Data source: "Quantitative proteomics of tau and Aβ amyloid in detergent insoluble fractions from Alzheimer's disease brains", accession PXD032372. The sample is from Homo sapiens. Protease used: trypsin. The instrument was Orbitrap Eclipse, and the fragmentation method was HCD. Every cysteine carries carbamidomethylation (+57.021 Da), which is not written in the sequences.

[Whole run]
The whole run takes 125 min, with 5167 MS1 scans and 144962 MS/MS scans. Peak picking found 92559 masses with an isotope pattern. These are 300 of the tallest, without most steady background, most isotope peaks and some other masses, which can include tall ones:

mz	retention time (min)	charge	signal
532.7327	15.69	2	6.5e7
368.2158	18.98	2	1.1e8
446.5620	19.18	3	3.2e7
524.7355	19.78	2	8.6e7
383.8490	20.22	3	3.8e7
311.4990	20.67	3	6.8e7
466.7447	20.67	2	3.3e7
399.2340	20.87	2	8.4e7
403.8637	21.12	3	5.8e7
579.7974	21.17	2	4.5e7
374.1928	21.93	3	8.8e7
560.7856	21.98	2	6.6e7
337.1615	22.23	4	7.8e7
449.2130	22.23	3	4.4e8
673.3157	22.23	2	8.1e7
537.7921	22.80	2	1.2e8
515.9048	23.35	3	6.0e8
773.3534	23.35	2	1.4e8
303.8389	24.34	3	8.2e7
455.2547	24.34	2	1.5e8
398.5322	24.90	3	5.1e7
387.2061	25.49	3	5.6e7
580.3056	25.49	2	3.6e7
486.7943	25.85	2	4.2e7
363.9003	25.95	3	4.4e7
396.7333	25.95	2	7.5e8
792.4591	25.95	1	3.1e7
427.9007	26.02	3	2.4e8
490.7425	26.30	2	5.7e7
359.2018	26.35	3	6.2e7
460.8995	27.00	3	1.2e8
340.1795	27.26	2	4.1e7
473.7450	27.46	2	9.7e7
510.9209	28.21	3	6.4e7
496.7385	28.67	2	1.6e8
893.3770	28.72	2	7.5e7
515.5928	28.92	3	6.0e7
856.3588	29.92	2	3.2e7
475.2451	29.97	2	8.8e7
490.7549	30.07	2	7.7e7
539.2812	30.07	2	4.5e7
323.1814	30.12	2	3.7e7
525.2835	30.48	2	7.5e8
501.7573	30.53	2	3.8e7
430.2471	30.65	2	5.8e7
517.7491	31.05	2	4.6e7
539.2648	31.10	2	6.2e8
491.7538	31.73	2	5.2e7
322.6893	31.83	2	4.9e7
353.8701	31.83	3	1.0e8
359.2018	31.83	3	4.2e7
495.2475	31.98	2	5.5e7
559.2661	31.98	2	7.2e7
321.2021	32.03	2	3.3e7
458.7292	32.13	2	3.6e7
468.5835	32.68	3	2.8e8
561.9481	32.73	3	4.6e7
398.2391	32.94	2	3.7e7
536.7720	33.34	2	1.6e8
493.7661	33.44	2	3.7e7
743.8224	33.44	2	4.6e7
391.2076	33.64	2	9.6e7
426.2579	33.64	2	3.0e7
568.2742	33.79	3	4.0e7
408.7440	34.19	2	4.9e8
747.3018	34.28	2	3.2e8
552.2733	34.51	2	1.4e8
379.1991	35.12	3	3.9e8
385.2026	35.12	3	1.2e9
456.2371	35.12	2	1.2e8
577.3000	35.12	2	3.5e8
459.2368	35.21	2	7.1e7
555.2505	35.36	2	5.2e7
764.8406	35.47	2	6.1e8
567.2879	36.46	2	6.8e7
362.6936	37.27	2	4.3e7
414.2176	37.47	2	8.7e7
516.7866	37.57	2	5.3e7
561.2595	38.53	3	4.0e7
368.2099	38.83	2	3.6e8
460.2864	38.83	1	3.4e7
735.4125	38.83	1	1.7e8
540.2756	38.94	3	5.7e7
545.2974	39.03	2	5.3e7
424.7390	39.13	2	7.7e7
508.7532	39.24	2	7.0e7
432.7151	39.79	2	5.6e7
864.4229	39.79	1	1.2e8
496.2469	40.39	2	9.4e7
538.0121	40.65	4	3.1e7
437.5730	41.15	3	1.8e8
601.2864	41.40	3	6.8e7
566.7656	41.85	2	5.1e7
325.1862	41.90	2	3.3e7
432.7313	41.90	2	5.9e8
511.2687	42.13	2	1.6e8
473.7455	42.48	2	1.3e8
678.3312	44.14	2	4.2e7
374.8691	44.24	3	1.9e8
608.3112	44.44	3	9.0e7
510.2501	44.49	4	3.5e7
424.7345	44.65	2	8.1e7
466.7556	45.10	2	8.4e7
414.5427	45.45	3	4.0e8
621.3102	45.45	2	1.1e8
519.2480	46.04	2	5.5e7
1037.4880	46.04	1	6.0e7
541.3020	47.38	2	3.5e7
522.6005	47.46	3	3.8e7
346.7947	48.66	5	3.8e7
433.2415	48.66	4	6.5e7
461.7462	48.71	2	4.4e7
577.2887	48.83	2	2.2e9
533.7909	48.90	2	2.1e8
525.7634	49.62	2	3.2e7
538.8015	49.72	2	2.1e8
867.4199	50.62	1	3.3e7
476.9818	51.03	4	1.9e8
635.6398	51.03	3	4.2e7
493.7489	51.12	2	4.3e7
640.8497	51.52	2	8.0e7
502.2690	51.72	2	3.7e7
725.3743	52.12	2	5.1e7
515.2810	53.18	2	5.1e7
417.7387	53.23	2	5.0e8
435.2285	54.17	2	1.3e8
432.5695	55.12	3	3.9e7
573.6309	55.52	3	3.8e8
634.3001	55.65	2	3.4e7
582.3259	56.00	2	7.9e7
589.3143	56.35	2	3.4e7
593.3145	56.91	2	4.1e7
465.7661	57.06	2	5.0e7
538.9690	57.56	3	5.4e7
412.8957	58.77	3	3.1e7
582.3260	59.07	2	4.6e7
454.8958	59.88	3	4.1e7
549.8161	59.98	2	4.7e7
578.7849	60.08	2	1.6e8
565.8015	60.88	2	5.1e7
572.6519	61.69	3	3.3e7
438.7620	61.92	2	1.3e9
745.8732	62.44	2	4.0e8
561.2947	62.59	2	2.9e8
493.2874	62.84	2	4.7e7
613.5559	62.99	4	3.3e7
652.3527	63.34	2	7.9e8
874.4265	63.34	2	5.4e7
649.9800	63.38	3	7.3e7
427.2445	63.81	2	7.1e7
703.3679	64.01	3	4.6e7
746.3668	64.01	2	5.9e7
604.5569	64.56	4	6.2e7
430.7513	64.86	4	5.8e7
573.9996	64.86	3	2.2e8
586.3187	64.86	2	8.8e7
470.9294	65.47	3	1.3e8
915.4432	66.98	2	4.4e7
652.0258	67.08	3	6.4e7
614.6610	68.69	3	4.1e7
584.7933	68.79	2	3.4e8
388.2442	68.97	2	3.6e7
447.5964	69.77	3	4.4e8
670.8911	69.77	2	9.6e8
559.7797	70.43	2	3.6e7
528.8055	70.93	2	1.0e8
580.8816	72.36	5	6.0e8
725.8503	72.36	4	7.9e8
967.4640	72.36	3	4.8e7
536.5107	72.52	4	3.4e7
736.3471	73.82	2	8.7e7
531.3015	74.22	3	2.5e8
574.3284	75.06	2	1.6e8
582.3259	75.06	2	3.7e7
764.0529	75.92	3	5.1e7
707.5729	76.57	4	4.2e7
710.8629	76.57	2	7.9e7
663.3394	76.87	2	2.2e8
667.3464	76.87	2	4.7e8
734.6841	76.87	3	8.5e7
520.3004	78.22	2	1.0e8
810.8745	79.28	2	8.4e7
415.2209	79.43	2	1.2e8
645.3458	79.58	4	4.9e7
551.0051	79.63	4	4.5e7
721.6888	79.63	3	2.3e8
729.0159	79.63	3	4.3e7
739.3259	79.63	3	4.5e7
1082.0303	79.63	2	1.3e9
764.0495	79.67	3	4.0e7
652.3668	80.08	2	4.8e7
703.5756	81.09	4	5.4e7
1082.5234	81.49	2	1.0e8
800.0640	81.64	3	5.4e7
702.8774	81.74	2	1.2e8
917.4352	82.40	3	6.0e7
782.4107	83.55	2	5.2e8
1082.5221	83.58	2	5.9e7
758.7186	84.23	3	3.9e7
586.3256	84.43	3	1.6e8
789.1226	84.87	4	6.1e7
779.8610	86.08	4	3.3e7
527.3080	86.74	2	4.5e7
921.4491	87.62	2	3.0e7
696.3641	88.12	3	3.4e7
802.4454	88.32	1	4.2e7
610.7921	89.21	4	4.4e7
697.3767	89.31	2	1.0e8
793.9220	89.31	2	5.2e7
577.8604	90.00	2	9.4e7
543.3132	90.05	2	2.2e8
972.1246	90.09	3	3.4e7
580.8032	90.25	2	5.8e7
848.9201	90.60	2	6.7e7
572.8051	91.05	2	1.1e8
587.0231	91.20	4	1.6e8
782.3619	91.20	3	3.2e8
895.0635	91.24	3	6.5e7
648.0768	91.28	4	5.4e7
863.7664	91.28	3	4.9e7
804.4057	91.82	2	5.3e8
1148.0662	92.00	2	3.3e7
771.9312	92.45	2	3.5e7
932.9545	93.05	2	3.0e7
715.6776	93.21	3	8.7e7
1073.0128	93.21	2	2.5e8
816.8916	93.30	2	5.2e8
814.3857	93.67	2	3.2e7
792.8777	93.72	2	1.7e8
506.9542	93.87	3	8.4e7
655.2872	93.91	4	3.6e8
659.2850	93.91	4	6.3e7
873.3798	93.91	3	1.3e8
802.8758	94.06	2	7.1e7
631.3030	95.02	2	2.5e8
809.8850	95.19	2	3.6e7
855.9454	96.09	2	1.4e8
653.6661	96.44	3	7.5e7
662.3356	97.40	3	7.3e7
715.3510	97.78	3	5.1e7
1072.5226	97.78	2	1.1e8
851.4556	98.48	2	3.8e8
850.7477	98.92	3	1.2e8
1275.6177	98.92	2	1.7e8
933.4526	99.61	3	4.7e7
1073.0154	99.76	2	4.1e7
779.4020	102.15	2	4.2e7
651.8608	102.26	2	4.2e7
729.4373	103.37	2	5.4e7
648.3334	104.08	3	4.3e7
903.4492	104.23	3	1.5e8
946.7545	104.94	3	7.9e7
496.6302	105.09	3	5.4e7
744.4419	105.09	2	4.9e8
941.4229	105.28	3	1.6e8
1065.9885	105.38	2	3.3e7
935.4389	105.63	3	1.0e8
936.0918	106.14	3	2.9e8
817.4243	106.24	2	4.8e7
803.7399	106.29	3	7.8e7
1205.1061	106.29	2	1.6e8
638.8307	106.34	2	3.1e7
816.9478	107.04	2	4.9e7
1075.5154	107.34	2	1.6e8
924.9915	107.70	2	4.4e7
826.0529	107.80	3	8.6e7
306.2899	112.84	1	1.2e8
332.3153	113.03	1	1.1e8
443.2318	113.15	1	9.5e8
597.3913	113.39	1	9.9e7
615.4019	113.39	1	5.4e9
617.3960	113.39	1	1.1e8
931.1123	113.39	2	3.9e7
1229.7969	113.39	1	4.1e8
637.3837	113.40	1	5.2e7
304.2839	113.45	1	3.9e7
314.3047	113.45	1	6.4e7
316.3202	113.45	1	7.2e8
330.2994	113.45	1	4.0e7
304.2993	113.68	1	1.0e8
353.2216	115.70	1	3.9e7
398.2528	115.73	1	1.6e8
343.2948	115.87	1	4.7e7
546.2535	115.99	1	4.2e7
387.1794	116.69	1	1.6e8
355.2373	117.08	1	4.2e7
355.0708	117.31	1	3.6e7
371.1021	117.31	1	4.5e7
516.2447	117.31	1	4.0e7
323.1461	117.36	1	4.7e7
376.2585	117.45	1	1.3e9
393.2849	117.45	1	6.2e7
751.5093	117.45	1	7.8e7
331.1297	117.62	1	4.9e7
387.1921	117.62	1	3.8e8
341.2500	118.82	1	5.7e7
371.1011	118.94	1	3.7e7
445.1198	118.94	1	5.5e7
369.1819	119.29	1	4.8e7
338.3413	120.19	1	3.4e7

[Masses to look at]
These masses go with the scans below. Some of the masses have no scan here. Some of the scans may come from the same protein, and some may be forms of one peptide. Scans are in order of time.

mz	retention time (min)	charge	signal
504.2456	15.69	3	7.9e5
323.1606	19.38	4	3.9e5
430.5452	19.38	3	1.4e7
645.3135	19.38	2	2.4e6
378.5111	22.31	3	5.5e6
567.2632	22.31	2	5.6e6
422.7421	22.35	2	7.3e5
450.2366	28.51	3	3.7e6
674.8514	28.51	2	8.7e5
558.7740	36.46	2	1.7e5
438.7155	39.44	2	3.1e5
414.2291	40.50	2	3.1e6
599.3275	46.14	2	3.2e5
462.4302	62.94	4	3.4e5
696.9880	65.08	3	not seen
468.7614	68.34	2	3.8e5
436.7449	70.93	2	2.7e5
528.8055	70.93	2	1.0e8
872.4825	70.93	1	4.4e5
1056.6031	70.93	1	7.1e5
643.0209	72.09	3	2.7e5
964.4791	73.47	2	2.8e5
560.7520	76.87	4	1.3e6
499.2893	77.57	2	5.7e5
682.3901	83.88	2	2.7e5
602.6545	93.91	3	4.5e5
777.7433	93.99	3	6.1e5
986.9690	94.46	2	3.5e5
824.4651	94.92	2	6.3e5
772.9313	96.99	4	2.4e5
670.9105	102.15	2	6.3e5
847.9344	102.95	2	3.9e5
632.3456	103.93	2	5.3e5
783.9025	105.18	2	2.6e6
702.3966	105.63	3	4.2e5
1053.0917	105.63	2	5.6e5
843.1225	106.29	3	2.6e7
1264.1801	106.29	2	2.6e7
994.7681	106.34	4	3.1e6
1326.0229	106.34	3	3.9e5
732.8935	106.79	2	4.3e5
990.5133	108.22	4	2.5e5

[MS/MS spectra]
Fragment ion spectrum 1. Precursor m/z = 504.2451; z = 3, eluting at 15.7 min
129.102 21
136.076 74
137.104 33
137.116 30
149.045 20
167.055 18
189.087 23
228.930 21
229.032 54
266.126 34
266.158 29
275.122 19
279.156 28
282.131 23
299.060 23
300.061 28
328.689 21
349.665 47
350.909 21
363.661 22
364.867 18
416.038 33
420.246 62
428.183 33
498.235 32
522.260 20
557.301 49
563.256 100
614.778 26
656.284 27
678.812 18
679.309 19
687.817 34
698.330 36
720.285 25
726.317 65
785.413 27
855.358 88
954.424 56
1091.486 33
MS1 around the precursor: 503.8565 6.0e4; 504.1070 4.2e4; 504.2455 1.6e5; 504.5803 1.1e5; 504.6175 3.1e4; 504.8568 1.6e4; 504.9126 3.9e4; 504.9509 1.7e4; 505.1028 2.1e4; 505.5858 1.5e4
ID: not identified

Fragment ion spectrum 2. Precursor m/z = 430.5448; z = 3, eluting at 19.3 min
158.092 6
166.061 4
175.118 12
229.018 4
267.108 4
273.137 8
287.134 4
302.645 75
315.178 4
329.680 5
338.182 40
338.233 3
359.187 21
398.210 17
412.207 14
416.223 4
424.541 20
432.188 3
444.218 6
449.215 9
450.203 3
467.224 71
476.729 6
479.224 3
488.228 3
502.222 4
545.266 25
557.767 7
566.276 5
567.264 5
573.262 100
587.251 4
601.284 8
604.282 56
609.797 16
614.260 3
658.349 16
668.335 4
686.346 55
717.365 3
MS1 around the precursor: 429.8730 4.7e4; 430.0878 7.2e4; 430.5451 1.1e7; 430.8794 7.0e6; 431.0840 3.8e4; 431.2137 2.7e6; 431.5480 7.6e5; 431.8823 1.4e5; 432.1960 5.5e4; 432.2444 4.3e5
ID: ASREEIHEYR 99%
Fragment annotation:
158.092 6 b3^2+
166.061 4 ?
175.118 12 y1
229.018 4 ?
267.108 4 internal HE
273.137 8 ?
287.134 4 b5^2+
302.645 75 y4^2+
315.178 4 b3
329.680 5 ?
338.182 40 y2
338.233 3 ?
359.187 21 y5^2+
398.210 17 ?
412.207 14 b7^2+
416.223 4 a4
424.541 20 prec-18^3+
432.188 3 ?
444.218 6 b4
449.215 9 y3-18
450.203 3 ?
467.224 71 y3
476.729 6 b8^2+
479.224 3 y7-18^2+
488.228 3 y7^2+
502.222 4 internal SREE
545.266 25 a5
557.767 7 y8-17^2+
566.276 5 y8^2+
567.264 5 ?
573.262 100 b5
587.251 4 y4-17
601.284 8 y9-17^2+
604.282 56 y4
609.797 16 y9^2+
614.260 3 ?
658.349 16 a6
668.335 4 b6-18
686.346 55 b6
717.365 3 y5

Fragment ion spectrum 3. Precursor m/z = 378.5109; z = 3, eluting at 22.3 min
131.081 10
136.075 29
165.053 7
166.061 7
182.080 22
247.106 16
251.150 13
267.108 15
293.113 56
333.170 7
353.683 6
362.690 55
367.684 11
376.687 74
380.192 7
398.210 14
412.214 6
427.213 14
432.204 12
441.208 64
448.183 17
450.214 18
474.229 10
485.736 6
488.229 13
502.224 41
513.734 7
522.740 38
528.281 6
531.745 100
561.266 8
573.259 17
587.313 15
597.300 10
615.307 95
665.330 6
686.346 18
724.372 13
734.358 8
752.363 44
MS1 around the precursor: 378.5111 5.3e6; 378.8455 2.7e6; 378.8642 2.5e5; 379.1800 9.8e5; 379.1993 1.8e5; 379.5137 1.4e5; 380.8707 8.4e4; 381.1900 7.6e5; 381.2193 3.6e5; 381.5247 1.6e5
Compared with scan 2, the neutral mass is about 156.10 Da lighter. The peaks in common include that scan's b5 and b6. Moved by the same mass, divided by the ion's charge: that scan's y2 to 182.080 (y1 here), y4 to 448.183 (y3 here), y5 to 561.266 (y4 here), y8^2+ to 488.229 (y7^2+ here), y9^2+ to 531.745 (y8^2+ here).
ID: ASREEIHEY 99%
Fragment annotation:
131.081 10 a2
136.075 29 Imm-Y
165.053 7 ?
166.061 7 ?
182.080 22 y1
247.106 16 ?
251.150 13 ?
267.108 15 ?
293.113 56 y2-18
333.170 7 ?
353.683 6 ?
362.690 55 ?
367.684 11 ?
376.687 74 ?
380.192 7 internal EIH
398.210 14 ?
412.214 6 ?
427.213 14 ?
432.204 12 ?
441.208 64 ?
448.183 17 y3
450.214 18 ?
474.229 10 ?
485.736 6 ?
488.229 13 y7^2+
502.224 41 internal SREE
513.734 7 ?
522.740 38 y8-18^2+
528.281 6 internal REEI
531.745 100 y8^2+
561.266 8 y4
573.259 17 b5
587.313 15 ?
597.300 10 ?
615.307 95 ?
665.330 6 ?
686.346 18 b6
724.372 13 ?
734.358 8 ?
752.363 44 ?

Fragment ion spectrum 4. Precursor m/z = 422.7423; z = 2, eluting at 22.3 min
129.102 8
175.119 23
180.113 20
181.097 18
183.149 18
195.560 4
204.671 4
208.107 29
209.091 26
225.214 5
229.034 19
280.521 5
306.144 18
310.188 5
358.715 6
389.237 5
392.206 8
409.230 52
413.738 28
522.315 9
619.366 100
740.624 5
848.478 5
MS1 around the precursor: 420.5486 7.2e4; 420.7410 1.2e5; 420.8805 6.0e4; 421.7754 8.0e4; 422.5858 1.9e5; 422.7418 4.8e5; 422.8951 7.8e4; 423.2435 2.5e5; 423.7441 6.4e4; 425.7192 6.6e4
ID: QPPLPHR 99%
Fragment annotation:
129.102 8 ?
175.119 23 y1
180.113 20 ?
181.097 18 ?
183.149 18 ?
195.560 4 ?
204.671 4 ?
208.107 29 b2-18
209.091 26 b2-17
225.214 5 ?
229.034 19 ?
280.521 5 ?
306.144 18 b3-17
310.188 5 y5^2+
358.715 6 y6^2+
389.237 5 ?
392.206 8 y3-17
409.230 52 y3
413.738 28 prec-18^2+
522.315 9 y4
619.366 100 y5
740.624 5 ?
848.478 5 ?

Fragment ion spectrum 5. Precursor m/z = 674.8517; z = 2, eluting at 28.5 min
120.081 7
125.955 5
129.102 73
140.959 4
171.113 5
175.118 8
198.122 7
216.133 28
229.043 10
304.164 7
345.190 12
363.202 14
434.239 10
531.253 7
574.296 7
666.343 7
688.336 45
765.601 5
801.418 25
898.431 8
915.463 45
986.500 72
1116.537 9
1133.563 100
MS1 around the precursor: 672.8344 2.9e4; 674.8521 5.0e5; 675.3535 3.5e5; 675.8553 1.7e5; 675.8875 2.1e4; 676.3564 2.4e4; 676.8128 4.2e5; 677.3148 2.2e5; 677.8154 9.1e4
ID: SKFANLNEQAAR 99%
Fragment annotation:
120.081 7 Imm-F
125.955 5 ?
129.102 73 ?
140.959 4 ?
171.113 5 ?
175.118 8 y1
198.122 7 b2-18
216.133 28 b2
229.043 10 ?
304.164 7 ?
345.190 12 b3-18
363.202 14 b3
434.239 10 b4
531.253 7 b5-17
574.296 7 y5
666.343 7 prec-17^2+
688.336 45 y6
765.601 5 ?
801.418 25 y7
898.431 8 y8-17
915.463 45 y8
986.500 72 y9
1116.537 9 y10-17
1133.563 100 y10

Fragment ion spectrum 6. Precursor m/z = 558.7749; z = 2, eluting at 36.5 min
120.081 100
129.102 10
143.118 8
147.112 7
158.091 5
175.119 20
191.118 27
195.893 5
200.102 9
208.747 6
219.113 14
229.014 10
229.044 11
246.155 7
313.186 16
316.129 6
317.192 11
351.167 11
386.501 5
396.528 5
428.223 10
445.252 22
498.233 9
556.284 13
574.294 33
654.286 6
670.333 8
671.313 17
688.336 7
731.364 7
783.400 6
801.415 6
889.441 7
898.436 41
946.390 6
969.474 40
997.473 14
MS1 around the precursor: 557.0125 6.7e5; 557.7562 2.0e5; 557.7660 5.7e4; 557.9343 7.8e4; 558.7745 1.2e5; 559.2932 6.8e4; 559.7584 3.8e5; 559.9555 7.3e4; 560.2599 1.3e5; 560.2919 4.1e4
Against scan 5, this peptide measures about 232.15 Da lighter. Shared peaks include scan 5's y1, y5, y6 and y7.
ID: FAN(-17.03)LNEQAAR 90%
Fragment annotation:
120.081 100 Imm-F
129.102 10 ?
143.118 8 ?
147.112 7 ?
158.091 5 y1-17
175.119 20 y1
191.118 27 a2
195.893 5 ?
200.102 9 internal QA
208.747 6 ?
219.113 14 b2
229.014 10 ?
229.044 11 ?
246.155 7 y2
313.186 16 ?
316.129 6 b3
317.192 11 y3
351.167 11 ?
386.501 5 ?
396.528 5 ?
428.223 10 y4-17
445.252 22 y4
498.233 9 ?
556.284 13 y5-18
574.294 33 y5
654.286 6 b6-18
670.333 8 y6-18
671.313 17 y6-17
688.336 7 y6
731.364 7 ?
783.400 6 ?
801.415 6 y7
889.441 7 ?
898.436 41 y8
946.390 6 ?
969.474 40 y9
997.473 14 ?

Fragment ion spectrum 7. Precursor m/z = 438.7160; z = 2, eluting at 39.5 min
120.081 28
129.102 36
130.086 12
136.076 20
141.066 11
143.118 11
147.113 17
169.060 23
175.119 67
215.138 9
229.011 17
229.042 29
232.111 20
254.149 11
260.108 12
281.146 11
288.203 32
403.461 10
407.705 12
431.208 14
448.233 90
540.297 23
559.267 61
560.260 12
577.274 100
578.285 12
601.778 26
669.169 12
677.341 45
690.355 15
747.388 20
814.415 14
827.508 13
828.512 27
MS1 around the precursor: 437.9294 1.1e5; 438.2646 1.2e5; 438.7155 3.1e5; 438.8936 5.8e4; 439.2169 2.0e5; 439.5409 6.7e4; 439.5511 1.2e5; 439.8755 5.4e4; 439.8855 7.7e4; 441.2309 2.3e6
ID: EGLECLR 99%
Fragment annotation:
120.081 28 ?
129.102 36 ?
130.086 12 ?
136.076 20 ?
141.066 11 ?
143.118 11 ?
147.113 17 ?
169.060 23 b2-18
175.119 67 y1
215.138 9 ?
229.011 17 ?
229.042 29 ?
232.111 20 ?
254.149 11 ?
260.108 12 ?
281.146 11 ?
288.203 32 y2
403.461 10 ?
407.705 12 ?
431.208 14 y3-17
448.233 90 y3
540.297 23 ?
559.267 61 y4-18
560.260 12 ?
577.274 100 y4
578.285 12 ?
601.778 26 ?
669.169 12 ?
677.341 45 ?
690.355 15 y5
747.388 20 y6
814.415 14 ?
827.508 13 ?
828.512 27 ?

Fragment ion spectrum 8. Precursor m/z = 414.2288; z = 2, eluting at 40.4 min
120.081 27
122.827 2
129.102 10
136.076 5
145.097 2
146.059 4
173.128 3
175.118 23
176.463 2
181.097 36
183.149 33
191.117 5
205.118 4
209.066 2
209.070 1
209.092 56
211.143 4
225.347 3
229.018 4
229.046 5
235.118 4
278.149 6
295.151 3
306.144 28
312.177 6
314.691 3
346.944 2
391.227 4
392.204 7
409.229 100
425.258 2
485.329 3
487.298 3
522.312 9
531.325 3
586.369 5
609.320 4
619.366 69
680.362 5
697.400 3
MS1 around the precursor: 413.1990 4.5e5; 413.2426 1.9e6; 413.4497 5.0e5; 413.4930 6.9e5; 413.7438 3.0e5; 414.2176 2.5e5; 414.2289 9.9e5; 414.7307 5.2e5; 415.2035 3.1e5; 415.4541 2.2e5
Compared with scan 4, the neutral mass is about 17.03 Da lighter. Recurring here: that scan's y1, y3, y4 and y5.
ID: (-17.03)-QPPLPHR 99%
Fragment annotation:
120.081 27 ?
122.827 2 ?
129.102 10 ?
136.076 5 ?
145.097 2 ?
146.059 4 ?
173.128 3 ?
175.118 23 y1
176.463 2 ?
181.097 36 a2
183.149 33 internal PL-28
191.117 5 ?
205.118 4 ?
209.066 2 ?
209.070 1 ?
209.092 56 b2
211.143 4 internal PL
225.347 3 ?
229.018 4 ?
229.046 5 ?
235.118 4 internal PH
278.149 6 a3
295.151 3 y2-17
306.144 28 b3
312.177 6 y2
314.691 3 ?
346.944 2 ?
391.227 4 ?
392.204 7 y3-17
409.229 100 y3
425.258 2 ?
485.329 3 ?
487.298 3 ?
522.312 9 y4
531.325 3 ?
586.369 5 ?
609.320 4 ?
619.366 69 y5
680.362 5 ?
697.400 3 ?

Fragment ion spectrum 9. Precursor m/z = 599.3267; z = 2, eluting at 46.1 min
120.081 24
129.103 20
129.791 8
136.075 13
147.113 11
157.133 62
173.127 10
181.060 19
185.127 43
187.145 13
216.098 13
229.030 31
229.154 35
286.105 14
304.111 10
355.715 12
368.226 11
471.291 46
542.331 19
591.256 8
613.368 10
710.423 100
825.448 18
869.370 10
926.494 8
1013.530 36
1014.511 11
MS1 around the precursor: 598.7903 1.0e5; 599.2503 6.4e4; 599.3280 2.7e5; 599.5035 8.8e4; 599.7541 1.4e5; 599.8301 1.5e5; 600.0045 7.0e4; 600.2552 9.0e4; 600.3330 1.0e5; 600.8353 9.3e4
ID: ALSTDPAAPNLK 99%
Fragment annotation:
120.081 24 ?
129.103 20 y1-18
129.791 8 ?
136.075 13 ?
147.113 11 y1
157.133 62 a2
173.127 10 ?
181.060 19 ?
185.127 43 b2
187.145 13 ?
216.098 13 ?
229.030 31 ?
229.154 35 ?
286.105 14 ?
304.111 10 ?
355.715 12 y7^2+
368.226 11 ?
471.291 46 y4
542.331 19 y5
591.256 8 ?
613.368 10 y6
710.423 100 y7
825.448 18 y8
869.370 10 ?
926.494 8 y9
1013.530 36 y10
1014.511 11 ?

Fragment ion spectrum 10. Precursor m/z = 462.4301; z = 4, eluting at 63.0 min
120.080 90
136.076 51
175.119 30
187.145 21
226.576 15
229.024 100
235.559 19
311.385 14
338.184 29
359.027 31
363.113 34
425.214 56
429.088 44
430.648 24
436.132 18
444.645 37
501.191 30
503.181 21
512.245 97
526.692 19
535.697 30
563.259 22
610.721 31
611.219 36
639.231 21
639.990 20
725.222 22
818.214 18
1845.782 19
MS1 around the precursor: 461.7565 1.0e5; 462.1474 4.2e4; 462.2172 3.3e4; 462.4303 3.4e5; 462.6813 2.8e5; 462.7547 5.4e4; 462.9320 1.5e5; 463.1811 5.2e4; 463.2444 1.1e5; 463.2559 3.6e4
ID: S(+79.97)FGSEHYLCSSSSYR 45%; SFGS(+79.97)EHYLCSSSSYR 25%; SFGSEHY(+79.97)LCSSSSYR 10%; SFGSEHYLCS(+79.97)SSSYR 5%
The site of the modification is ambiguous.
Fragment annotation (best match):
120.080 90 Imm-F
136.076 51 Imm-Y
175.119 30 y1
187.145 21 ?
226.576 15 ?
229.024 100 ?
235.559 19 ?
311.385 14 ?
338.184 29 y2
359.027 31 ?
363.113 34 b6^2+
425.214 56 y3
429.088 44 ?
430.648 24 ?
436.132 18 ?
444.645 37 b7^2+
501.191 30 b8^2+
503.181 21 ?
512.245 97 y4
526.692 19 ?
535.697 30 ?
563.259 22 ?
610.721 31 ?
611.219 36 ?
639.231 21 ?
639.990 20 ?
725.222 22 b6
818.214 18 ?
1845.782 19 ?

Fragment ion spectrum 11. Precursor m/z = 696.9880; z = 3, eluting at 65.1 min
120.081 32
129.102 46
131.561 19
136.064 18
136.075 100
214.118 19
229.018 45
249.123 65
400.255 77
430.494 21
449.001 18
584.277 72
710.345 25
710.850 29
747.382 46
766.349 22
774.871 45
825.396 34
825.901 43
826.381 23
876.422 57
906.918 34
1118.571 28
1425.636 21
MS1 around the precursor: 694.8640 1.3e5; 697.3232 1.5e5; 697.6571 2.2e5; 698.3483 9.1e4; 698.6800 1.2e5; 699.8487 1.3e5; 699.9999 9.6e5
ID: EFYTESDVNKEGLECLR 90%
Fragment annotation:
120.081 32 Imm-F
129.102 46 ?
131.561 19 ?
136.064 18 ?
136.075 100 Imm-Y
214.118 19 internal VN
229.018 45 ?
249.123 65 a2
400.255 77 ?
430.494 21 ?
449.001 18 ?
584.277 72 ?
710.345 25 y12^2+
710.850 29 y12^2+ M+1
747.382 46 y6
766.349 22 y13-17^2+
774.871 45 y13^2+
825.396 34 y14^2+
825.901 43 y14^2+ M+1
826.381 23 ?
876.422 57 y7
906.918 34 y15^2+
1118.571 28 y9
1425.636 21 ?

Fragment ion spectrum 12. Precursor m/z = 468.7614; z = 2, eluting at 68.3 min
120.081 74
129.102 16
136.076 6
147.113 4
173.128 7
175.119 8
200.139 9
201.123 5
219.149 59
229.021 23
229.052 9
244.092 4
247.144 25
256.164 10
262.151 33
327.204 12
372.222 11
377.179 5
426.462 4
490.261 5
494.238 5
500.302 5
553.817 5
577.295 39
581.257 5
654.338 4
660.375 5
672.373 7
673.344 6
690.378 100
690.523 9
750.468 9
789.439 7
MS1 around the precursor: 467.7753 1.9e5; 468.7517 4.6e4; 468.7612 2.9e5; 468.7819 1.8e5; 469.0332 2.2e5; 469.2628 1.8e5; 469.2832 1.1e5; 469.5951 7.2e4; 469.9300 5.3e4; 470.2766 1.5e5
ID: FVLSLDSR 99%
Fragment annotation:
120.081 74 Imm-F
129.102 16 ?
136.076 6 ?
147.113 4 ?
173.128 7 internal LS-28
175.119 8 y1
200.139 9 ?
201.123 5 internal LS
219.149 59 a2
229.021 23 ?
229.052 9 ?
244.092 4 ?
247.144 25 b2
256.164 10 ?
262.151 33 y2
327.204 12 ?
372.222 11 ?
377.179 5 y3
426.462 4 ?
490.261 5 y4
494.238 5 ?
500.302 5 ?
553.817 5 ?
577.295 39 y5
581.257 5 ?
654.338 4 ?
660.375 5 ?
672.373 7 y6-18
673.344 6 ?
690.378 100 y6
690.523 9 ?
750.468 9 ?
789.439 7 y7

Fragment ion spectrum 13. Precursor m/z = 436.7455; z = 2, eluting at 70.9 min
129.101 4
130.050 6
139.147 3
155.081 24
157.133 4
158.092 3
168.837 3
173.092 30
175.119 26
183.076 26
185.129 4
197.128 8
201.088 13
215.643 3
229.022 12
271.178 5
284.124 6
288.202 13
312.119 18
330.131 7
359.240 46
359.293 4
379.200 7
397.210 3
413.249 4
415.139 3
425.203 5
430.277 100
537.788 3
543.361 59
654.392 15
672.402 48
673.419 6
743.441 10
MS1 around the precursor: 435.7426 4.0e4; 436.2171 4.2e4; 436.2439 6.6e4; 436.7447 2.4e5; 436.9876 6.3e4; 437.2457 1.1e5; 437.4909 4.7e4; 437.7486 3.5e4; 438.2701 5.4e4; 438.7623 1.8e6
ID: EAELAALR 99%
Fragment annotation:
129.101 4 ?
130.050 6 ?
139.147 3 ?
155.081 24 ?
157.133 4 internal LA-28
158.092 3 y1-17
168.837 3 ?
173.092 30 a2
175.119 26 y1
183.076 26 b2-18
185.129 4 internal LA
197.128 8 ?
201.088 13 b2
215.643 3 y4^2+
229.022 12 ?
271.178 5 y2-17
284.124 6 ?
288.202 13 y2
312.119 18 b3-18
330.131 7 b3
359.240 46 y3
359.293 4 ?
379.200 7 ?
397.210 3 ?
413.249 4 y4-17
415.139 3 ?
425.203 5 b4-18
430.277 100 y4
537.788 3 ?
543.361 59 y5
654.392 15 y6-18
672.402 48 y6
673.419 6 ?
743.441 10 y7

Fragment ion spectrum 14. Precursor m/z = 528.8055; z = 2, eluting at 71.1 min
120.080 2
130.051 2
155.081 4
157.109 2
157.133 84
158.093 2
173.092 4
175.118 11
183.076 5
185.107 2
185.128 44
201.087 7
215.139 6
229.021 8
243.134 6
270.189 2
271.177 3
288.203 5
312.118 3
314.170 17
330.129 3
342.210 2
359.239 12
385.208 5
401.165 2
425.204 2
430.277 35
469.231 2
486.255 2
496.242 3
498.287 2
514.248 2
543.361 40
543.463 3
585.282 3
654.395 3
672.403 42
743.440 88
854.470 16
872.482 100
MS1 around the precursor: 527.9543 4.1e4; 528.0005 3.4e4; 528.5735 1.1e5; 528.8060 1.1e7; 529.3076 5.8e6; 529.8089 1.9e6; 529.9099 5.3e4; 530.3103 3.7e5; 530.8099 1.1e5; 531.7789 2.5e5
Against scan 13, the neutral mass is about 184.12 Da heavier. The two peak together, so the shorter may have broken off the longer in the ion source. The peaks in common include scan 13's y1, y2, y3, y4, y5, y6 and y7. Shifted by that mass: scan 13's b2 to 385.208 (b4 here), b3 to 514.248 (b5 here).
ID: ALEAELAALR 99%
Fragment annotation:
120.080 2 ?
130.051 2 ?
155.081 4 ?
157.109 2 y1-18
157.133 84 a2
158.093 2 y1-17
173.092 4 internal EA-28
175.118 11 y1
183.076 5 internal EA-18
185.107 2 ?
185.128 44 b2
201.087 7 internal EA
215.139 6 internal LE-28
229.021 8 ?
243.134 6 internal LE
270.189 2 ?
271.177 3 y2-17
288.203 5 y2
312.118 3 internal EAE-18
314.170 17 b3
330.129 3 internal EAE
342.210 2 y3-17
359.239 12 y3
385.208 5 b4
401.165 2 ?
425.204 2 ?
430.277 35 y4
469.231 2 ?
486.255 2 a5
496.242 3 b5-18
498.287 2 ?
514.248 2 b5
543.361 40 y5
543.463 3 ?
585.282 3 ?
654.395 3 y6-18
672.403 42 y6
743.440 88 y7
854.470 16 y8-18
872.482 100 y8

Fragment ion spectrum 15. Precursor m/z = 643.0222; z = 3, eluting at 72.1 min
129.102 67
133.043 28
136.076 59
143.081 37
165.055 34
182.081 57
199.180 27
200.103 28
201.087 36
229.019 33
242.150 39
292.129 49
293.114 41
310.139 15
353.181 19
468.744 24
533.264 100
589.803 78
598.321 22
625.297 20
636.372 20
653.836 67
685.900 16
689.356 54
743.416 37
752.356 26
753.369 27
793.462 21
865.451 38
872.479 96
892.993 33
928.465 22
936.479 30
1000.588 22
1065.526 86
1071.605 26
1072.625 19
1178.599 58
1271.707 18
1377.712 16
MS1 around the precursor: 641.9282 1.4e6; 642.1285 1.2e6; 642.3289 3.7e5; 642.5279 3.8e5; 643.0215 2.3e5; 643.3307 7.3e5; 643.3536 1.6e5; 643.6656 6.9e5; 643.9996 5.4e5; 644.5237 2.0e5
ID: AAAEVDVTVAKPDLTSALR 90%
Fragment annotation:
129.102 67 ?
133.043 28 ?
136.076 59 ?
143.081 37 b2
165.055 34 ?
182.081 57 ?
199.180 27 ?
200.103 28 ?
201.087 36 ?
229.019 33 ?
242.150 39 ?
292.129 49 ?
293.114 41 ?
310.139 15 ?
353.181 19 ?
468.744 24 ?
533.264 100 ?
589.803 78 ?
598.321 22 ?
625.297 20 ?
636.372 20 y12^2+
653.836 67 ?
685.900 16 y13^2+
689.356 54 ?
743.416 37 y14^2+
752.356 26 ?
753.369 27 ?
793.462 21 ?
865.451 38 ?
872.479 96 y8
892.993 33 y17^2+
928.465 22 ?
936.479 30 ?
1000.588 22 y9
1065.526 86 ?
1071.605 26 y10
1072.625 19 ?
1178.599 58 ?
1271.707 18 y12
1377.712 16 ?

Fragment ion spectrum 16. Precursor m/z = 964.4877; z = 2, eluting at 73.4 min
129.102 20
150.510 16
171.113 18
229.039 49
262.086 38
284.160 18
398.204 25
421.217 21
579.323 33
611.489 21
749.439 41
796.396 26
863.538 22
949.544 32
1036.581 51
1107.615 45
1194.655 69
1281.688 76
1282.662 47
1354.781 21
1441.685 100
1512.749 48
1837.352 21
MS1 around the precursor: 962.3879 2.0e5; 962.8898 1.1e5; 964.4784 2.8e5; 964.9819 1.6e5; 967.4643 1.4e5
ID: VASSAACSSASSLGLGLAYR 90%
Fragment annotation:
129.102 20 ?
150.510 16 ?
171.113 18 b2
229.039 49 ?
262.086 38 ?
284.160 18 ?
398.204 25 b5-18
421.217 21 ?
579.323 33 y5
611.489 21 ?
749.439 41 y7
796.396 26 ?
863.538 22 ?
949.544 32 y9
1036.581 51 y10
1107.615 45 y11
1194.655 69 y12
1281.688 76 y13
1282.662 47 ?
1354.781 21 ?
1441.685 100 y14
1512.749 48 y15
1837.352 21 ?

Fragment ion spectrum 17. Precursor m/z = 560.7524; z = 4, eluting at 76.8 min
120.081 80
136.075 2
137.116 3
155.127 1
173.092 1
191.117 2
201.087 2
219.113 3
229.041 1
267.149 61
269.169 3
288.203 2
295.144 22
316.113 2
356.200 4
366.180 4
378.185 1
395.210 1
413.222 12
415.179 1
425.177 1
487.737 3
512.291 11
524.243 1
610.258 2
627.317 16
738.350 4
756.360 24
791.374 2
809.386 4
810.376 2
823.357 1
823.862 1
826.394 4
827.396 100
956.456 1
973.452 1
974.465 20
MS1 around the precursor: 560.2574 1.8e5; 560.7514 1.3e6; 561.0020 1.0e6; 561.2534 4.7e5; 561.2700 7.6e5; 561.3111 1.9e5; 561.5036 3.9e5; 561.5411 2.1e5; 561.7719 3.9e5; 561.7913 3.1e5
ID: HSAEVAGYQDSIGQLENDLR, carrying a calcium ion in place of two protons (+37.947 Da) at an undetermined site 40%
Fragment annotation:
120.081 80 ?
136.075 2 Imm-Y
137.116 3 ?
155.127 1 ?
173.092 1 ?
191.117 2 ?
201.087 2 ?
219.113 3 ?
229.041 1 ?
267.149 61 ?
269.169 3 ?
288.203 2 y2
295.144 22 ?
316.113 2 ?
356.200 4 ?
366.180 4 ?
378.185 1 ?
395.210 1 ?
413.222 12 ?
415.179 1 ?
425.177 1 b4
487.737 3 ?
512.291 11 ?
524.243 1 b5
610.258 2 ?
627.317 16 ?
738.350 4 ?
756.360 24 ?
791.374 2 ?
809.386 4 ?
810.376 2 ?
823.357 1 y14^2+
823.862 1 y14^2+ M+1
826.394 4 ?
827.396 100 ?
956.456 1 ?
973.452 1 ?
974.465 20 ?

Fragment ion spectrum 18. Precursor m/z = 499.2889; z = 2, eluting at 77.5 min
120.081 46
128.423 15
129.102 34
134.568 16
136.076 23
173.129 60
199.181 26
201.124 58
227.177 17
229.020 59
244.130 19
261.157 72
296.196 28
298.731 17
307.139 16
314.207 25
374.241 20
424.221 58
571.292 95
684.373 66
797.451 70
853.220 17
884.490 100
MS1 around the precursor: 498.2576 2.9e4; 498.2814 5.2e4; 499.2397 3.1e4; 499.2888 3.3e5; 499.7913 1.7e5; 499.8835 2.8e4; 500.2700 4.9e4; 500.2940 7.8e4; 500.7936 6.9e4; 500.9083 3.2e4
ID: ISLLFYNK 99%
Fragment annotation:
120.081 46 Imm-F
128.423 15 ?
129.102 34 y1-18
134.568 16 ?
136.076 23 Imm-Y
173.129 60 a2
199.181 26 internal LL-28
201.124 58 b2
227.177 17 internal LL
229.020 59 ?
244.130 19 y2-17
261.157 72 y2
296.196 28 b3-18
298.731 17 ?
307.139 16 ?
314.207 25 b3
374.241 20 ?
424.221 58 y3
571.292 95 y4
684.373 66 y5
797.451 70 y6
853.220 17 ?
884.490 100 y7

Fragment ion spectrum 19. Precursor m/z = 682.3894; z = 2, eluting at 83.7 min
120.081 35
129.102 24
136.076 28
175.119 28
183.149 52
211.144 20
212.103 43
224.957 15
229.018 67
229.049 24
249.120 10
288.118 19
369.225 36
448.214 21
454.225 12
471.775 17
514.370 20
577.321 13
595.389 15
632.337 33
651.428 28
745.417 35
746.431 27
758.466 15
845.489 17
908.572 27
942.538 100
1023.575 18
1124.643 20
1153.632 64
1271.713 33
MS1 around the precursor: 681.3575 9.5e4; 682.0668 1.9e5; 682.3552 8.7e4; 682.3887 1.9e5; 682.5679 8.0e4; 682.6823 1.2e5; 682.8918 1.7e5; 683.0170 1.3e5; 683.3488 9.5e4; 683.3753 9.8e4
ID: PLPNPSYLLPPR 99%
Fragment annotation:
120.081 35 ?
129.102 24 ?
136.076 28 Imm-Y
175.119 28 y1
183.149 52 a2
211.144 20 b2
212.103 43 internal PN
224.957 15 ?
229.018 67 ?
229.049 24 ?
249.120 10 ?
288.118 19 ?
369.225 36 y3
448.214 21 ?
454.225 12 ?
471.775 17 y8^2+
514.370 20 ?
577.321 13 y10^2+
595.389 15 y5
632.337 33 ?
651.428 28 ?
745.417 35 ?
746.431 27 ?
758.466 15 ?
845.489 17 y7
908.572 27 ?
942.538 100 y8
1023.575 18 ?
1124.643 20 ?
1153.632 64 y10
1271.713 33 ?

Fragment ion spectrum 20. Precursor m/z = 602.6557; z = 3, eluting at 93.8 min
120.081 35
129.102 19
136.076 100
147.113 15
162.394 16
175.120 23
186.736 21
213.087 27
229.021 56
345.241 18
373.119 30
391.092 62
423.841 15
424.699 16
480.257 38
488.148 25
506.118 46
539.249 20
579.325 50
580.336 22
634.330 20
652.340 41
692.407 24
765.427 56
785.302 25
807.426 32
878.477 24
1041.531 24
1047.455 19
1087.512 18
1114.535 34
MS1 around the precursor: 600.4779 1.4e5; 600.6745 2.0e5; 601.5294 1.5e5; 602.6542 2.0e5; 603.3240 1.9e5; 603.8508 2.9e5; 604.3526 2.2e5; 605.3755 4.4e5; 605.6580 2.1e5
ID: HTNVSILYADIVGFTR 99%
Fragment annotation:
120.081 35 Imm-F
129.102 19 ?
136.076 100 Imm-Y
147.113 15 ?
162.394 16 ?
175.120 23 y1
186.736 21 ?
213.087 27 ?
229.021 56 ?
345.241 18 ?
373.119 30 ?
391.092 62 ?
423.841 15 ?
424.699 16 ?
480.257 38 y4
488.148 25 ?
506.118 46 ?
539.249 20 b5
579.325 50 y5
580.336 22 ?
634.330 20 b6-18
652.340 41 b6
692.407 24 y6
765.427 56 b7
785.302 25 ?
807.426 32 y7
878.477 24 y8
1041.531 24 y9
1047.455 19 ?
1087.512 18 ?
1114.535 34 b10

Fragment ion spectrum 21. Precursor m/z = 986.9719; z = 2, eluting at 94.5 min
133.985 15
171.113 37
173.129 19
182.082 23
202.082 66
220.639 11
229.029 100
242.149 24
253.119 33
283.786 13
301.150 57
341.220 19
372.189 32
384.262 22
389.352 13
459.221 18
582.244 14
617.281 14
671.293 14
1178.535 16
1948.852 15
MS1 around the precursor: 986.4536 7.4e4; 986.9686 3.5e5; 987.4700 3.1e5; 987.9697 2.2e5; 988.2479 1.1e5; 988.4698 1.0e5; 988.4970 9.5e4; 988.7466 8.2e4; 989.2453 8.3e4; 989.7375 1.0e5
ID: SNVASSAACSSASSLGLGLAY 90%
Fragment annotation:
133.985 15 ?
171.113 37 internal VA
173.129 19 ?
182.082 23 y1
202.082 66 b2
220.639 11 ?
229.029 100 ?
242.149 24 internal GLA
253.119 33 y2
283.786 13 ?
301.150 57 b3
341.220 19 internal LGLG
372.189 32 b4
384.262 22 ?
389.352 13 ?
459.221 18 b5
582.244 14 ?
617.281 14 b7
671.293 14 b8-17
1178.535 16 ?
1948.852 15 ?

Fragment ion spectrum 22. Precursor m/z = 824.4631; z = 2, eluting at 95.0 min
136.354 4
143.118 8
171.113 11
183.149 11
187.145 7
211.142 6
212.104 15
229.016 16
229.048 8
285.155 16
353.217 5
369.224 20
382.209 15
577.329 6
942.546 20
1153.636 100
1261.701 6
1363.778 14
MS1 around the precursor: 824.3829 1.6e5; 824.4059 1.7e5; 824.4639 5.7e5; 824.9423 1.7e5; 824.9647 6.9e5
Against scan 19, this peptide measures about 284.15 Da heavier. Recurring here: scan 19's y3, y8, y10 and y10^2+.
ID: GLNPLPNPSYLLPPR 90%
Fragment annotation:
136.354 4 ?
143.118 8 a2
171.113 11 b2
183.149 11 ?
187.145 7 ?
211.142 6 ?
212.104 15 internal NP
229.016 16 ?
229.048 8 ?
285.155 16 b3
353.217 5 ?
369.224 20 y3
382.209 15 b4
577.329 6 y10^2+
942.546 20 y8
1153.636 100 y10
1261.701 6 b12-18
1363.778 14 y12

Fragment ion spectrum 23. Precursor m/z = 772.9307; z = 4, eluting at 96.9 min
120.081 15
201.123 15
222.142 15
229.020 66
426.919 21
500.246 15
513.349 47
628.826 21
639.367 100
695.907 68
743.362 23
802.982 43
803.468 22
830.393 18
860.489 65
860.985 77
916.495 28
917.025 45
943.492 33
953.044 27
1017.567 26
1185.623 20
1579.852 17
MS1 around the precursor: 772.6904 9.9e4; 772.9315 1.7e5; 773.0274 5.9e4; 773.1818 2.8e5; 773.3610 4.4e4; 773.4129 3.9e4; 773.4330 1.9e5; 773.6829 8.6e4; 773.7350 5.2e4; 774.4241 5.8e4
ID: KEGNASGVSLLEALDTILPPTRPTDKPLR 90%
Fragment annotation:
120.081 15 ?
201.123 15 internal SL
222.142 15 ?
229.020 66 ?
426.919 21 ?
500.246 15 b5
513.349 47 y4
628.826 21 b13^2+
639.367 100 y11^2+
695.907 68 y12^2+
743.362 23 b8
802.982 43 y14^2+
803.468 22 ?
830.393 18 b9
860.489 65 y15^2+
860.985 77 y15^2+ M+1
916.495 28 ?
917.025 45 y16^2+
943.492 33 b10
953.044 27 ?
1017.567 26 ?
1185.623 20 b12
1579.852 17 ?

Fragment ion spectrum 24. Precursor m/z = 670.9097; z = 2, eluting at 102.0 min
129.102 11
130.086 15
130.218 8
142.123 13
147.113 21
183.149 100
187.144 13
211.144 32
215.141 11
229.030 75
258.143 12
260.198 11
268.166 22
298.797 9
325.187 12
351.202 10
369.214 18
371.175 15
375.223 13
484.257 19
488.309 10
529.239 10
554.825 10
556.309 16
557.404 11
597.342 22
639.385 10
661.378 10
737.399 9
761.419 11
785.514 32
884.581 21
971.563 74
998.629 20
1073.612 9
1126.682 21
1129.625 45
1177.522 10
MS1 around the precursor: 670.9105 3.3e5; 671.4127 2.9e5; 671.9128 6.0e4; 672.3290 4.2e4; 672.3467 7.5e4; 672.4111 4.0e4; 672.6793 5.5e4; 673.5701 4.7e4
ID: LTQNVDLLALLK 99%
Fragment annotation:
129.102 11 y1-18
130.086 15 y1-17
130.218 8 ?
142.123 13 ?
147.113 21 y1
183.149 100 ?
187.144 13 a2
211.144 32 ?
215.141 11 b2
229.030 75 ?
258.143 12 ?
260.198 11 y2
268.166 22 ?
298.797 9 ?
325.187 12 b3-18
351.202 10 ?
369.214 18 ?
371.175 15 ?
375.223 13 ?
484.257 19 ?
488.309 10 ?
529.239 10 ?
554.825 10 ?
556.309 16 b5
557.404 11 y5
597.342 22 ?
639.385 10 ?
661.378 10 ?
737.399 9 ?
761.419 11 ?
785.514 32 y7
884.581 21 y8
971.563 74 ?
998.629 20 y9
1073.612 9 ?
1126.682 21 y10
1129.625 45 ?
1177.522 10 ?

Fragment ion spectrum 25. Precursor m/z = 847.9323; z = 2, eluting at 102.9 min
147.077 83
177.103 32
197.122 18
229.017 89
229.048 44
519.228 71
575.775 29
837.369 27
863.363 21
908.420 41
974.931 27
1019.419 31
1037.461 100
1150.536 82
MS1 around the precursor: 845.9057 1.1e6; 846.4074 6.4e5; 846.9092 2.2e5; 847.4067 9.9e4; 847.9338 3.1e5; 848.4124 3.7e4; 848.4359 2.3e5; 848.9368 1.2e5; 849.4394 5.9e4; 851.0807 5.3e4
ID: QVHDEEVAELLATLQ 85%
Fragment annotation:
147.077 83 y1
177.103 32 ?
197.122 18 ?
229.017 89 ?
229.048 44 ?
519.228 71 b9^2+
575.775 29 b10^2+
837.369 27 b7
863.363 21 ?
908.420 41 b8
974.931 27 ?
1019.419 31 ?
1037.461 100 b9
1150.536 82 b10

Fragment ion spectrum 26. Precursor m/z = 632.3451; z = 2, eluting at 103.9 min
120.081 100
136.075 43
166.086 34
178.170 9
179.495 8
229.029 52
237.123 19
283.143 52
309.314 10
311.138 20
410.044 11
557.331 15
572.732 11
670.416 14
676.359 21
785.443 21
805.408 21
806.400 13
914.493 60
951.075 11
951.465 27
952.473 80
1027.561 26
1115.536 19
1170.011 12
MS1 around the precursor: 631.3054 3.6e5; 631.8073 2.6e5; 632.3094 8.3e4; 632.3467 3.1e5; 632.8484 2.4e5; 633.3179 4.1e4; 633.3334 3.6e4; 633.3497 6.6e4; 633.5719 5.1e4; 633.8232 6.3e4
ID: KVESLLDELAF 99%
Fragment annotation:
120.081 100 Imm-F
136.075 43 ?
166.086 34 y1
178.170 9 ?
179.495 8 ?
229.029 52 ?
237.123 19 y2
283.143 52 ?
309.314 10 ?
311.138 20 ?
410.044 11 ?
557.331 15 b5
572.732 11 ?
670.416 14 b6
676.359 21 ?
785.443 21 b7
805.408 21 ?
806.400 13 ?
914.493 60 b8
951.075 11 ?
951.465 27 ?
952.473 80 ?
1027.561 26 b9
1115.536 19 ?
1170.011 12 ?

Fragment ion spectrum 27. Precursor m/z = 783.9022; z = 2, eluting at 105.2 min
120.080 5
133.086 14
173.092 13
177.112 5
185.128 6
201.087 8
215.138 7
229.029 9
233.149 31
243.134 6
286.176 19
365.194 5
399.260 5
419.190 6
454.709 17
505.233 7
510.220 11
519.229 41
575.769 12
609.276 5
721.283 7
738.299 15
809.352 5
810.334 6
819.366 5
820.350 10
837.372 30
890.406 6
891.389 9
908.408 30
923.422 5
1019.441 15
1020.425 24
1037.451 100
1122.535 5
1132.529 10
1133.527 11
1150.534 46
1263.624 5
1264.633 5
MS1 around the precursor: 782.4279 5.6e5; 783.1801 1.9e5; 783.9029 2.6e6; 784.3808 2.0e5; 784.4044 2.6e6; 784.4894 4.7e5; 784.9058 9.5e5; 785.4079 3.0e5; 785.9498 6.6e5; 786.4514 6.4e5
Relative to scan 25, this peptide measures about 128.06 Da lighter. The peaks in common include that scan's b7, b8, b9, b9^2+, b10 and b10^2+.
ID: QVHDEEVAELLATL 99%
Fragment annotation:
120.080 5 ?
133.086 14 ?
173.092 13 internal AT
177.112 5 ?
185.128 6 internal LA
201.087 8 internal AE
215.138 7 y2-18
229.029 9 ?
233.149 31 y2
243.134 6 internal EL
286.176 19 y3-18
365.194 5 b3
399.260 5 y4-18
419.190 6 b7^2+
454.709 17 b8^2+
505.233 7 ?
510.220 11 b9-18^2+
519.229 41 b9^2+
575.769 12 b10^2+
609.276 5 ?
721.283 7 b6-17
738.299 15 b6
809.352 5 ?
810.334 6 ?
819.366 5 b7-18
820.350 10 b7-17
837.372 30 b7
890.406 6 b8-18
891.389 9 b8-17
908.408 30 b8
923.422 5 ?
1019.441 15 b9-18
1020.425 24 b9-17
1037.451 100 b9
1122.535 5 a10
1132.529 10 b10-18
1133.527 11 b10-18 M+1
1150.534 46 b10
1263.624 5 b11
1264.633 5 b11 M+1

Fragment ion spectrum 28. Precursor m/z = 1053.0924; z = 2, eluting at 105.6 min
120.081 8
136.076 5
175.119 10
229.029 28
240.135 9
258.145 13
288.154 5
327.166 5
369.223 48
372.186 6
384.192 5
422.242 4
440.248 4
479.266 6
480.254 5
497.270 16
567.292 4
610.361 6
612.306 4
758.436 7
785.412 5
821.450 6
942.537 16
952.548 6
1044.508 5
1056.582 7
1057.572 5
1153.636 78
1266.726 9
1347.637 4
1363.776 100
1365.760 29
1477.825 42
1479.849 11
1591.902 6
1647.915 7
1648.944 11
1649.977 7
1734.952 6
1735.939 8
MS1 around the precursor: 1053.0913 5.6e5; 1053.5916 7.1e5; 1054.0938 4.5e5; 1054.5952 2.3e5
Relative to scan 22, the neutral mass is about 457.26 Da heavier. The peaks in common include that scan's y3, y8, y10 and y12.
ID: GLSISGLNPLPNPSYLLPPR 99%
Fragment annotation:
120.081 8 ?
136.076 5 Imm-Y
175.119 10 y1
229.029 28 ?
240.135 9 b3-18
258.145 13 b3
288.154 5 internal SIS
327.166 5 ?
369.223 48 y3
372.186 6 internal SGLN
384.192 5 ?
422.242 4 internal NPLP
440.248 4 b5-18
479.266 6 ?
480.254 5 ?
497.270 16 b6-18
567.292 4 ?
610.361 6 b7-18
612.306 4 ?
758.436 7 ?
785.412 5 ?
821.450 6 b9-18
942.537 16 y8
952.548 6 b10
1044.508 5 ?
1056.582 7 y9
1057.572 5 ?
1153.636 78 y10
1266.726 9 y11
1347.637 4 ?
1363.776 100 y12
1365.760 29 ?
1477.825 42 y13
1479.849 11 ?
1591.902 6 ?
1647.915 7 y15
1648.944 11 ?
1649.977 7 ?
1734.952 6 y16
1735.939 8 ?

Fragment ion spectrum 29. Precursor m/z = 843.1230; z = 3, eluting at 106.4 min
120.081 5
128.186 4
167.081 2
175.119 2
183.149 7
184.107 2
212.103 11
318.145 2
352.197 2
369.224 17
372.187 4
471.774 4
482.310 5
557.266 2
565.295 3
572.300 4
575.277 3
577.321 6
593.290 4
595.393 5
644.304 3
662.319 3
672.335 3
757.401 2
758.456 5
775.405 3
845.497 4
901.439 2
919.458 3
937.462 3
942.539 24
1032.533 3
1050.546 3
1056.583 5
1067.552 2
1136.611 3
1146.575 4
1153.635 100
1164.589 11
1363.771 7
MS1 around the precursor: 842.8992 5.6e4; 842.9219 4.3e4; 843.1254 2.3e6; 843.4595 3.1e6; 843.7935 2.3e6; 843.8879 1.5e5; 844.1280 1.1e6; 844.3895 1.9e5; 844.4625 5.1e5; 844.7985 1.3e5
Relative to scan 28, this peptide measures about 422.18 Da heavier. The peaks in common include scan 28's y1, y3, y8, y9, y10 and y12.
ID: FSTSGLSISGLNPLPNPSYLLPPR 99%
Fragment annotation:
120.081 5 Imm-F
128.186 4 ?
167.081 2 ?
175.119 2 y1
183.149 7 ?
184.107 2 internal NP-28
212.103 11 internal NP
318.145 2 b3-18
352.197 2 y3-17
369.224 17 y3
372.187 4 internal SGLN
471.774 4 y8^2+
482.310 5 y4
557.266 2 ?
565.295 3 a6
572.300 4 ?
575.277 3 b6-18
577.321 6 y10^2+
593.290 4 b6
595.393 5 y5
644.304 3 ?
662.319 3 b7-18
672.335 3 internal PNPSYL
757.401 2 ?
758.456 5 y6
775.405 3 b8-18
845.497 4 ?
901.439 2 ?
919.458 3 b10-18
937.462 3 b10
942.539 24 y8
1032.533 3 b11-18
1050.546 3 b11
1056.583 5 y9
1067.552 2 ?
1136.611 3 y10-17
1146.575 4 b12-18
1153.635 100 y10
1164.589 11 b12
1363.771 7 y12

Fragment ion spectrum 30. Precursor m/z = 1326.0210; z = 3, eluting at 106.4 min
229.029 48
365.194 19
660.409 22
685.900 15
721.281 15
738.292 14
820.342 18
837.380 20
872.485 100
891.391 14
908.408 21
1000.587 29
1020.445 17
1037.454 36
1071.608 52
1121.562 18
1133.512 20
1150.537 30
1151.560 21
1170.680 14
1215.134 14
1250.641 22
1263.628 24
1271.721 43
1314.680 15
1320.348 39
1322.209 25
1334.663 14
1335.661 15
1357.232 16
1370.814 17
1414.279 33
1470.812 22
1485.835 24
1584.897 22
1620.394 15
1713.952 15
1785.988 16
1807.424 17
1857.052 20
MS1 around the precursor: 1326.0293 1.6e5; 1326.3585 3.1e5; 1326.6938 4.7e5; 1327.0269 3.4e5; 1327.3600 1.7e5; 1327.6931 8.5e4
Relative to scan 15, this peptide measures about 2049.00 Da heavier. The peaks in common include scan 15's y8, y9, y10, y12 and y13^2+.
ID: QVHDEEVAELLATLQASSQAAAEVDVTVAKPDLTSALR 90%
Fragment annotation:
229.029 48 ?
365.194 19 b3
660.409 22 y6
685.900 15 y13^2+
721.281 15 b6-17
738.292 14 b6
820.342 18 b7-17
837.380 20 b7
872.485 100 y8
891.391 14 b8-17
908.408 21 b8
1000.587 29 y9
1020.445 17 b9-17
1037.454 36 b9
1071.608 52 y10
1121.562 18 ?
1133.512 20 b10-17
1150.537 30 b10
1151.560 21 ?
1170.680 14 y11
1215.134 14 ?
1250.641 22 ?
1263.628 24 b11
1271.721 43 y12
1314.680 15 ?
1320.348 39 prec-17^3+
1322.209 25 ?
1334.663 14 b12
1335.661 15 b12 M+1
1357.232 16 y27^2+
1370.814 17 y13
1414.279 33 ?
1470.812 22 ?
1485.835 24 y14
1584.897 22 y15
1620.394 15 ?
1713.952 15 y16
1785.988 16 ?
1807.424 17 ?
1857.052 20 ?

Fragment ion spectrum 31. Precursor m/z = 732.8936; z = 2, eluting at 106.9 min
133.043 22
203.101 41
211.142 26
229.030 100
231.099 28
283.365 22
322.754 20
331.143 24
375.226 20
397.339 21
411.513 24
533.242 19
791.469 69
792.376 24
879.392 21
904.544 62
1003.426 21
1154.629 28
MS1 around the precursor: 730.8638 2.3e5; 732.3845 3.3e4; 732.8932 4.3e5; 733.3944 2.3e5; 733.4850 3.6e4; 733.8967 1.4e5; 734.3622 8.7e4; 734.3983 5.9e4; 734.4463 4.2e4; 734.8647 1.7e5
ID: TECGLLGFVLDLK 90%
Fragment annotation:
133.043 22 Imm-C(cam)
203.101 41 a2
211.142 26 ?
229.030 100 ?
231.099 28 b2
283.365 22 ?
322.754 20 ?
331.143 24 internal CGL
375.226 20 y3
397.339 21 ?
411.513 24 ?
533.242 19 ?
791.469 69 y7
792.376 24 ?
879.392 21 ?
904.544 62 y8
1003.426 21 ?
1154.629 28 ?

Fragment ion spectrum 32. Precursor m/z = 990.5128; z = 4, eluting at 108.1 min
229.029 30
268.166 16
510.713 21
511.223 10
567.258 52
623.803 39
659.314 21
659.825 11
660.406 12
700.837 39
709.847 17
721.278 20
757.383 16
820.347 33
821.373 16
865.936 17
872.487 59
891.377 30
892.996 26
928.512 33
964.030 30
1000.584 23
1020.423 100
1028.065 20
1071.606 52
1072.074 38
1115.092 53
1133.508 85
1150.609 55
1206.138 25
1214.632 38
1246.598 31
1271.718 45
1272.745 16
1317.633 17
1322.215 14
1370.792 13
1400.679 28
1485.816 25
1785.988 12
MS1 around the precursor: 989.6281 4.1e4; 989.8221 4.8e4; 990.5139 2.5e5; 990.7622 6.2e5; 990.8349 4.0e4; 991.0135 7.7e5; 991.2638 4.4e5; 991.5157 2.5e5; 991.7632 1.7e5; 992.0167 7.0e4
Against scan 30, this peptide measures about 17.02 Da lighter. The peaks in common include scan 30's y6, y8, y9, y10, y12, y13 and y14. Shifted by that mass: that scan's b6 to 721.278, b7 to 820.347, b8 to 891.377, b9 to 1020.423, b10 to 1133.508.
ID: (-17.03)-QVHDEEVAELLATLQASSQAAAEVDVTVAKPDLTSALR 99%
Fragment annotation:
229.029 30 ?
268.166 16 ?
510.713 21 b9^2+
511.223 10 ?
567.258 52 b10^2+
623.803 39 b11^2+
659.314 21 b12^2+
659.825 11 ?
660.406 12 y6
700.837 39 b13-18^2+
709.847 17 b13^2+
721.278 20 b6
757.383 16 b14-18^2+
820.347 33 b7
821.373 16 ?
865.936 17 b16^2+
872.487 59 y8
891.377 30 b8
892.996 26 y17^2+
928.512 33 y18^2+
964.030 30 y19^2+
1000.584 23 y9
1020.423 100 b9
1028.065 20 y20^2+
1071.606 52 y10
1072.074 38 ?
1115.092 53 y22^2+
1133.508 85 b10
1150.609 55 y23^2+
1206.138 25 y24-17^2+
1214.632 38 y24^2+
1246.598 31 b11
1271.718 45 y12
1272.745 16 ?
1317.633 17 b12
1322.215 14 ?
1370.792 13 y13
1400.679 28 b13-18
1485.816 25 y14
1785.988 12 ?

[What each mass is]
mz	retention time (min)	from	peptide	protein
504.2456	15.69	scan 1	unknown	-
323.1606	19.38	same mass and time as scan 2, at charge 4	ASREEIHEYR	INA
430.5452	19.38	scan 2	ASREEIHEYR	INA
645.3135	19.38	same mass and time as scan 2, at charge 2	ASREEIHEYR	INA
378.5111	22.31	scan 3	ASREEIHEY	INA
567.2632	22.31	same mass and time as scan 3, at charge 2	ASREEIHEY	INA
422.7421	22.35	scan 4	QPPLPHR	KHDRBS1
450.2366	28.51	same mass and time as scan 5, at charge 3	SKFANLNEQAAR	INA
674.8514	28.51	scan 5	SKFANLNEQAAR	INA
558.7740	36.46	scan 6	FAN(-17.03)LNEQAAR	INA
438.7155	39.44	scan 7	EGLECLR	ADCY2 (or a close relative)
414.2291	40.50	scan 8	(-17.03)-QPPLPHR	KHDRBS1
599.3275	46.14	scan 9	ALSTDPAAPNLK	TLN1
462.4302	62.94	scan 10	S(+79.97)FGSEHYLCSSSSYR (site uncertain)	INA
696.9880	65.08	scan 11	EFYTESDVNKEGLECLR	ADCY2
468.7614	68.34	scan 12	FVLSLDSR	DOCK3
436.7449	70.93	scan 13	EAELAALR	INA
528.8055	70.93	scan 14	ALEAELAALR	INA
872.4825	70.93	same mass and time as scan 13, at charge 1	EAELAALR	INA
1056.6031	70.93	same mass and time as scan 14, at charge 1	ALEAELAALR	INA
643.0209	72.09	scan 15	AAAEVDVTVAKPDLTSALR	INA
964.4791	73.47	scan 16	VASSAACSSASSLGLGLAYR	INA
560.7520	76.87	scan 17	HSAEVAGYQDSIGQLENDLR + a calcium ion in place of two protons (+37.947 Da) (site open) (only a guess)	INA, if the peptide is right
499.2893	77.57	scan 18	ISLLFYNK	ADCY2
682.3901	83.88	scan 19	PLPNPSYLLPPR	INA
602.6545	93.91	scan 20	HTNVSILYADIVGFTR	ADCY2
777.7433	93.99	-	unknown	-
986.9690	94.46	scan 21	SNVASSAACSSASSLGLGLAY	INA
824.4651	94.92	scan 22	GLNPLPNPSYLLPPR	INA
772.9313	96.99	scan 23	KEGNASGVSLLEALDTILPPTRPTDKPLR	EEF1A2
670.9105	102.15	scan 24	LTQNVDLLALLK	DOCK3
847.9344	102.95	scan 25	QVHDEEVAELLATLQ	INA
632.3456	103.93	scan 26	KVESLLDELAF	INA
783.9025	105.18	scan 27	QVHDEEVAELLATL	INA
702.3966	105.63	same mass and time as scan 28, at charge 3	GLSISGLNPLPNPSYLLPPR	INA
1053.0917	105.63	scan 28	GLSISGLNPLPNPSYLLPPR	INA
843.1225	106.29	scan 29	FSTSGLSISGLNPLPNPSYLLPPR	INA
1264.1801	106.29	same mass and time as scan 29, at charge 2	FSTSGLSISGLNPLPNPSYLLPPR	INA
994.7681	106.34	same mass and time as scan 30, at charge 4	QVHDEEVAELLATLQASSQAAAEVDVTVAKPDLTSALR	INA
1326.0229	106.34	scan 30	QVHDEEVAELLATLQASSQAAAEVDVTVAKPDLTSALR	INA
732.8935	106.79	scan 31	TECGLLGFVLDLK	ATP2B2
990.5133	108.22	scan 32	(-17.03)-QVHDEEVAELLATLQASSQAAAEVDVTVAKPDLTSALR	INA

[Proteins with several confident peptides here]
- Scans 2, 3, 5, 6, 10, 13, 14, 15, 16, 19, 21, 22, 25, 26, 27, 28, 29, 30 and 32: 18 peptides of Alpha-internexin (INA, Q16352). These scans cover residues 2-16, 46-67, 121-130, 216-226, 229-266, 289-300, 307-316 and 407-430 of its 499 residues. Scan 17 may belong here too.
- Scans 7, 11, 18 and 20: 4 peptides of Adenylate cyclase type 2 (ADCY2, Q08462). These scans cover residues 286-301, 579-586 and 898-914 of its 1091 residues. 1 of the peptides could also come from a close relative.
- Scans 12 and 24: 2 peptides of Dedicator of cytokinesis protein 3 (DOCK3, Q8IZD9). These scans cover residues 603-614 and 769-776 of its 2030 residues.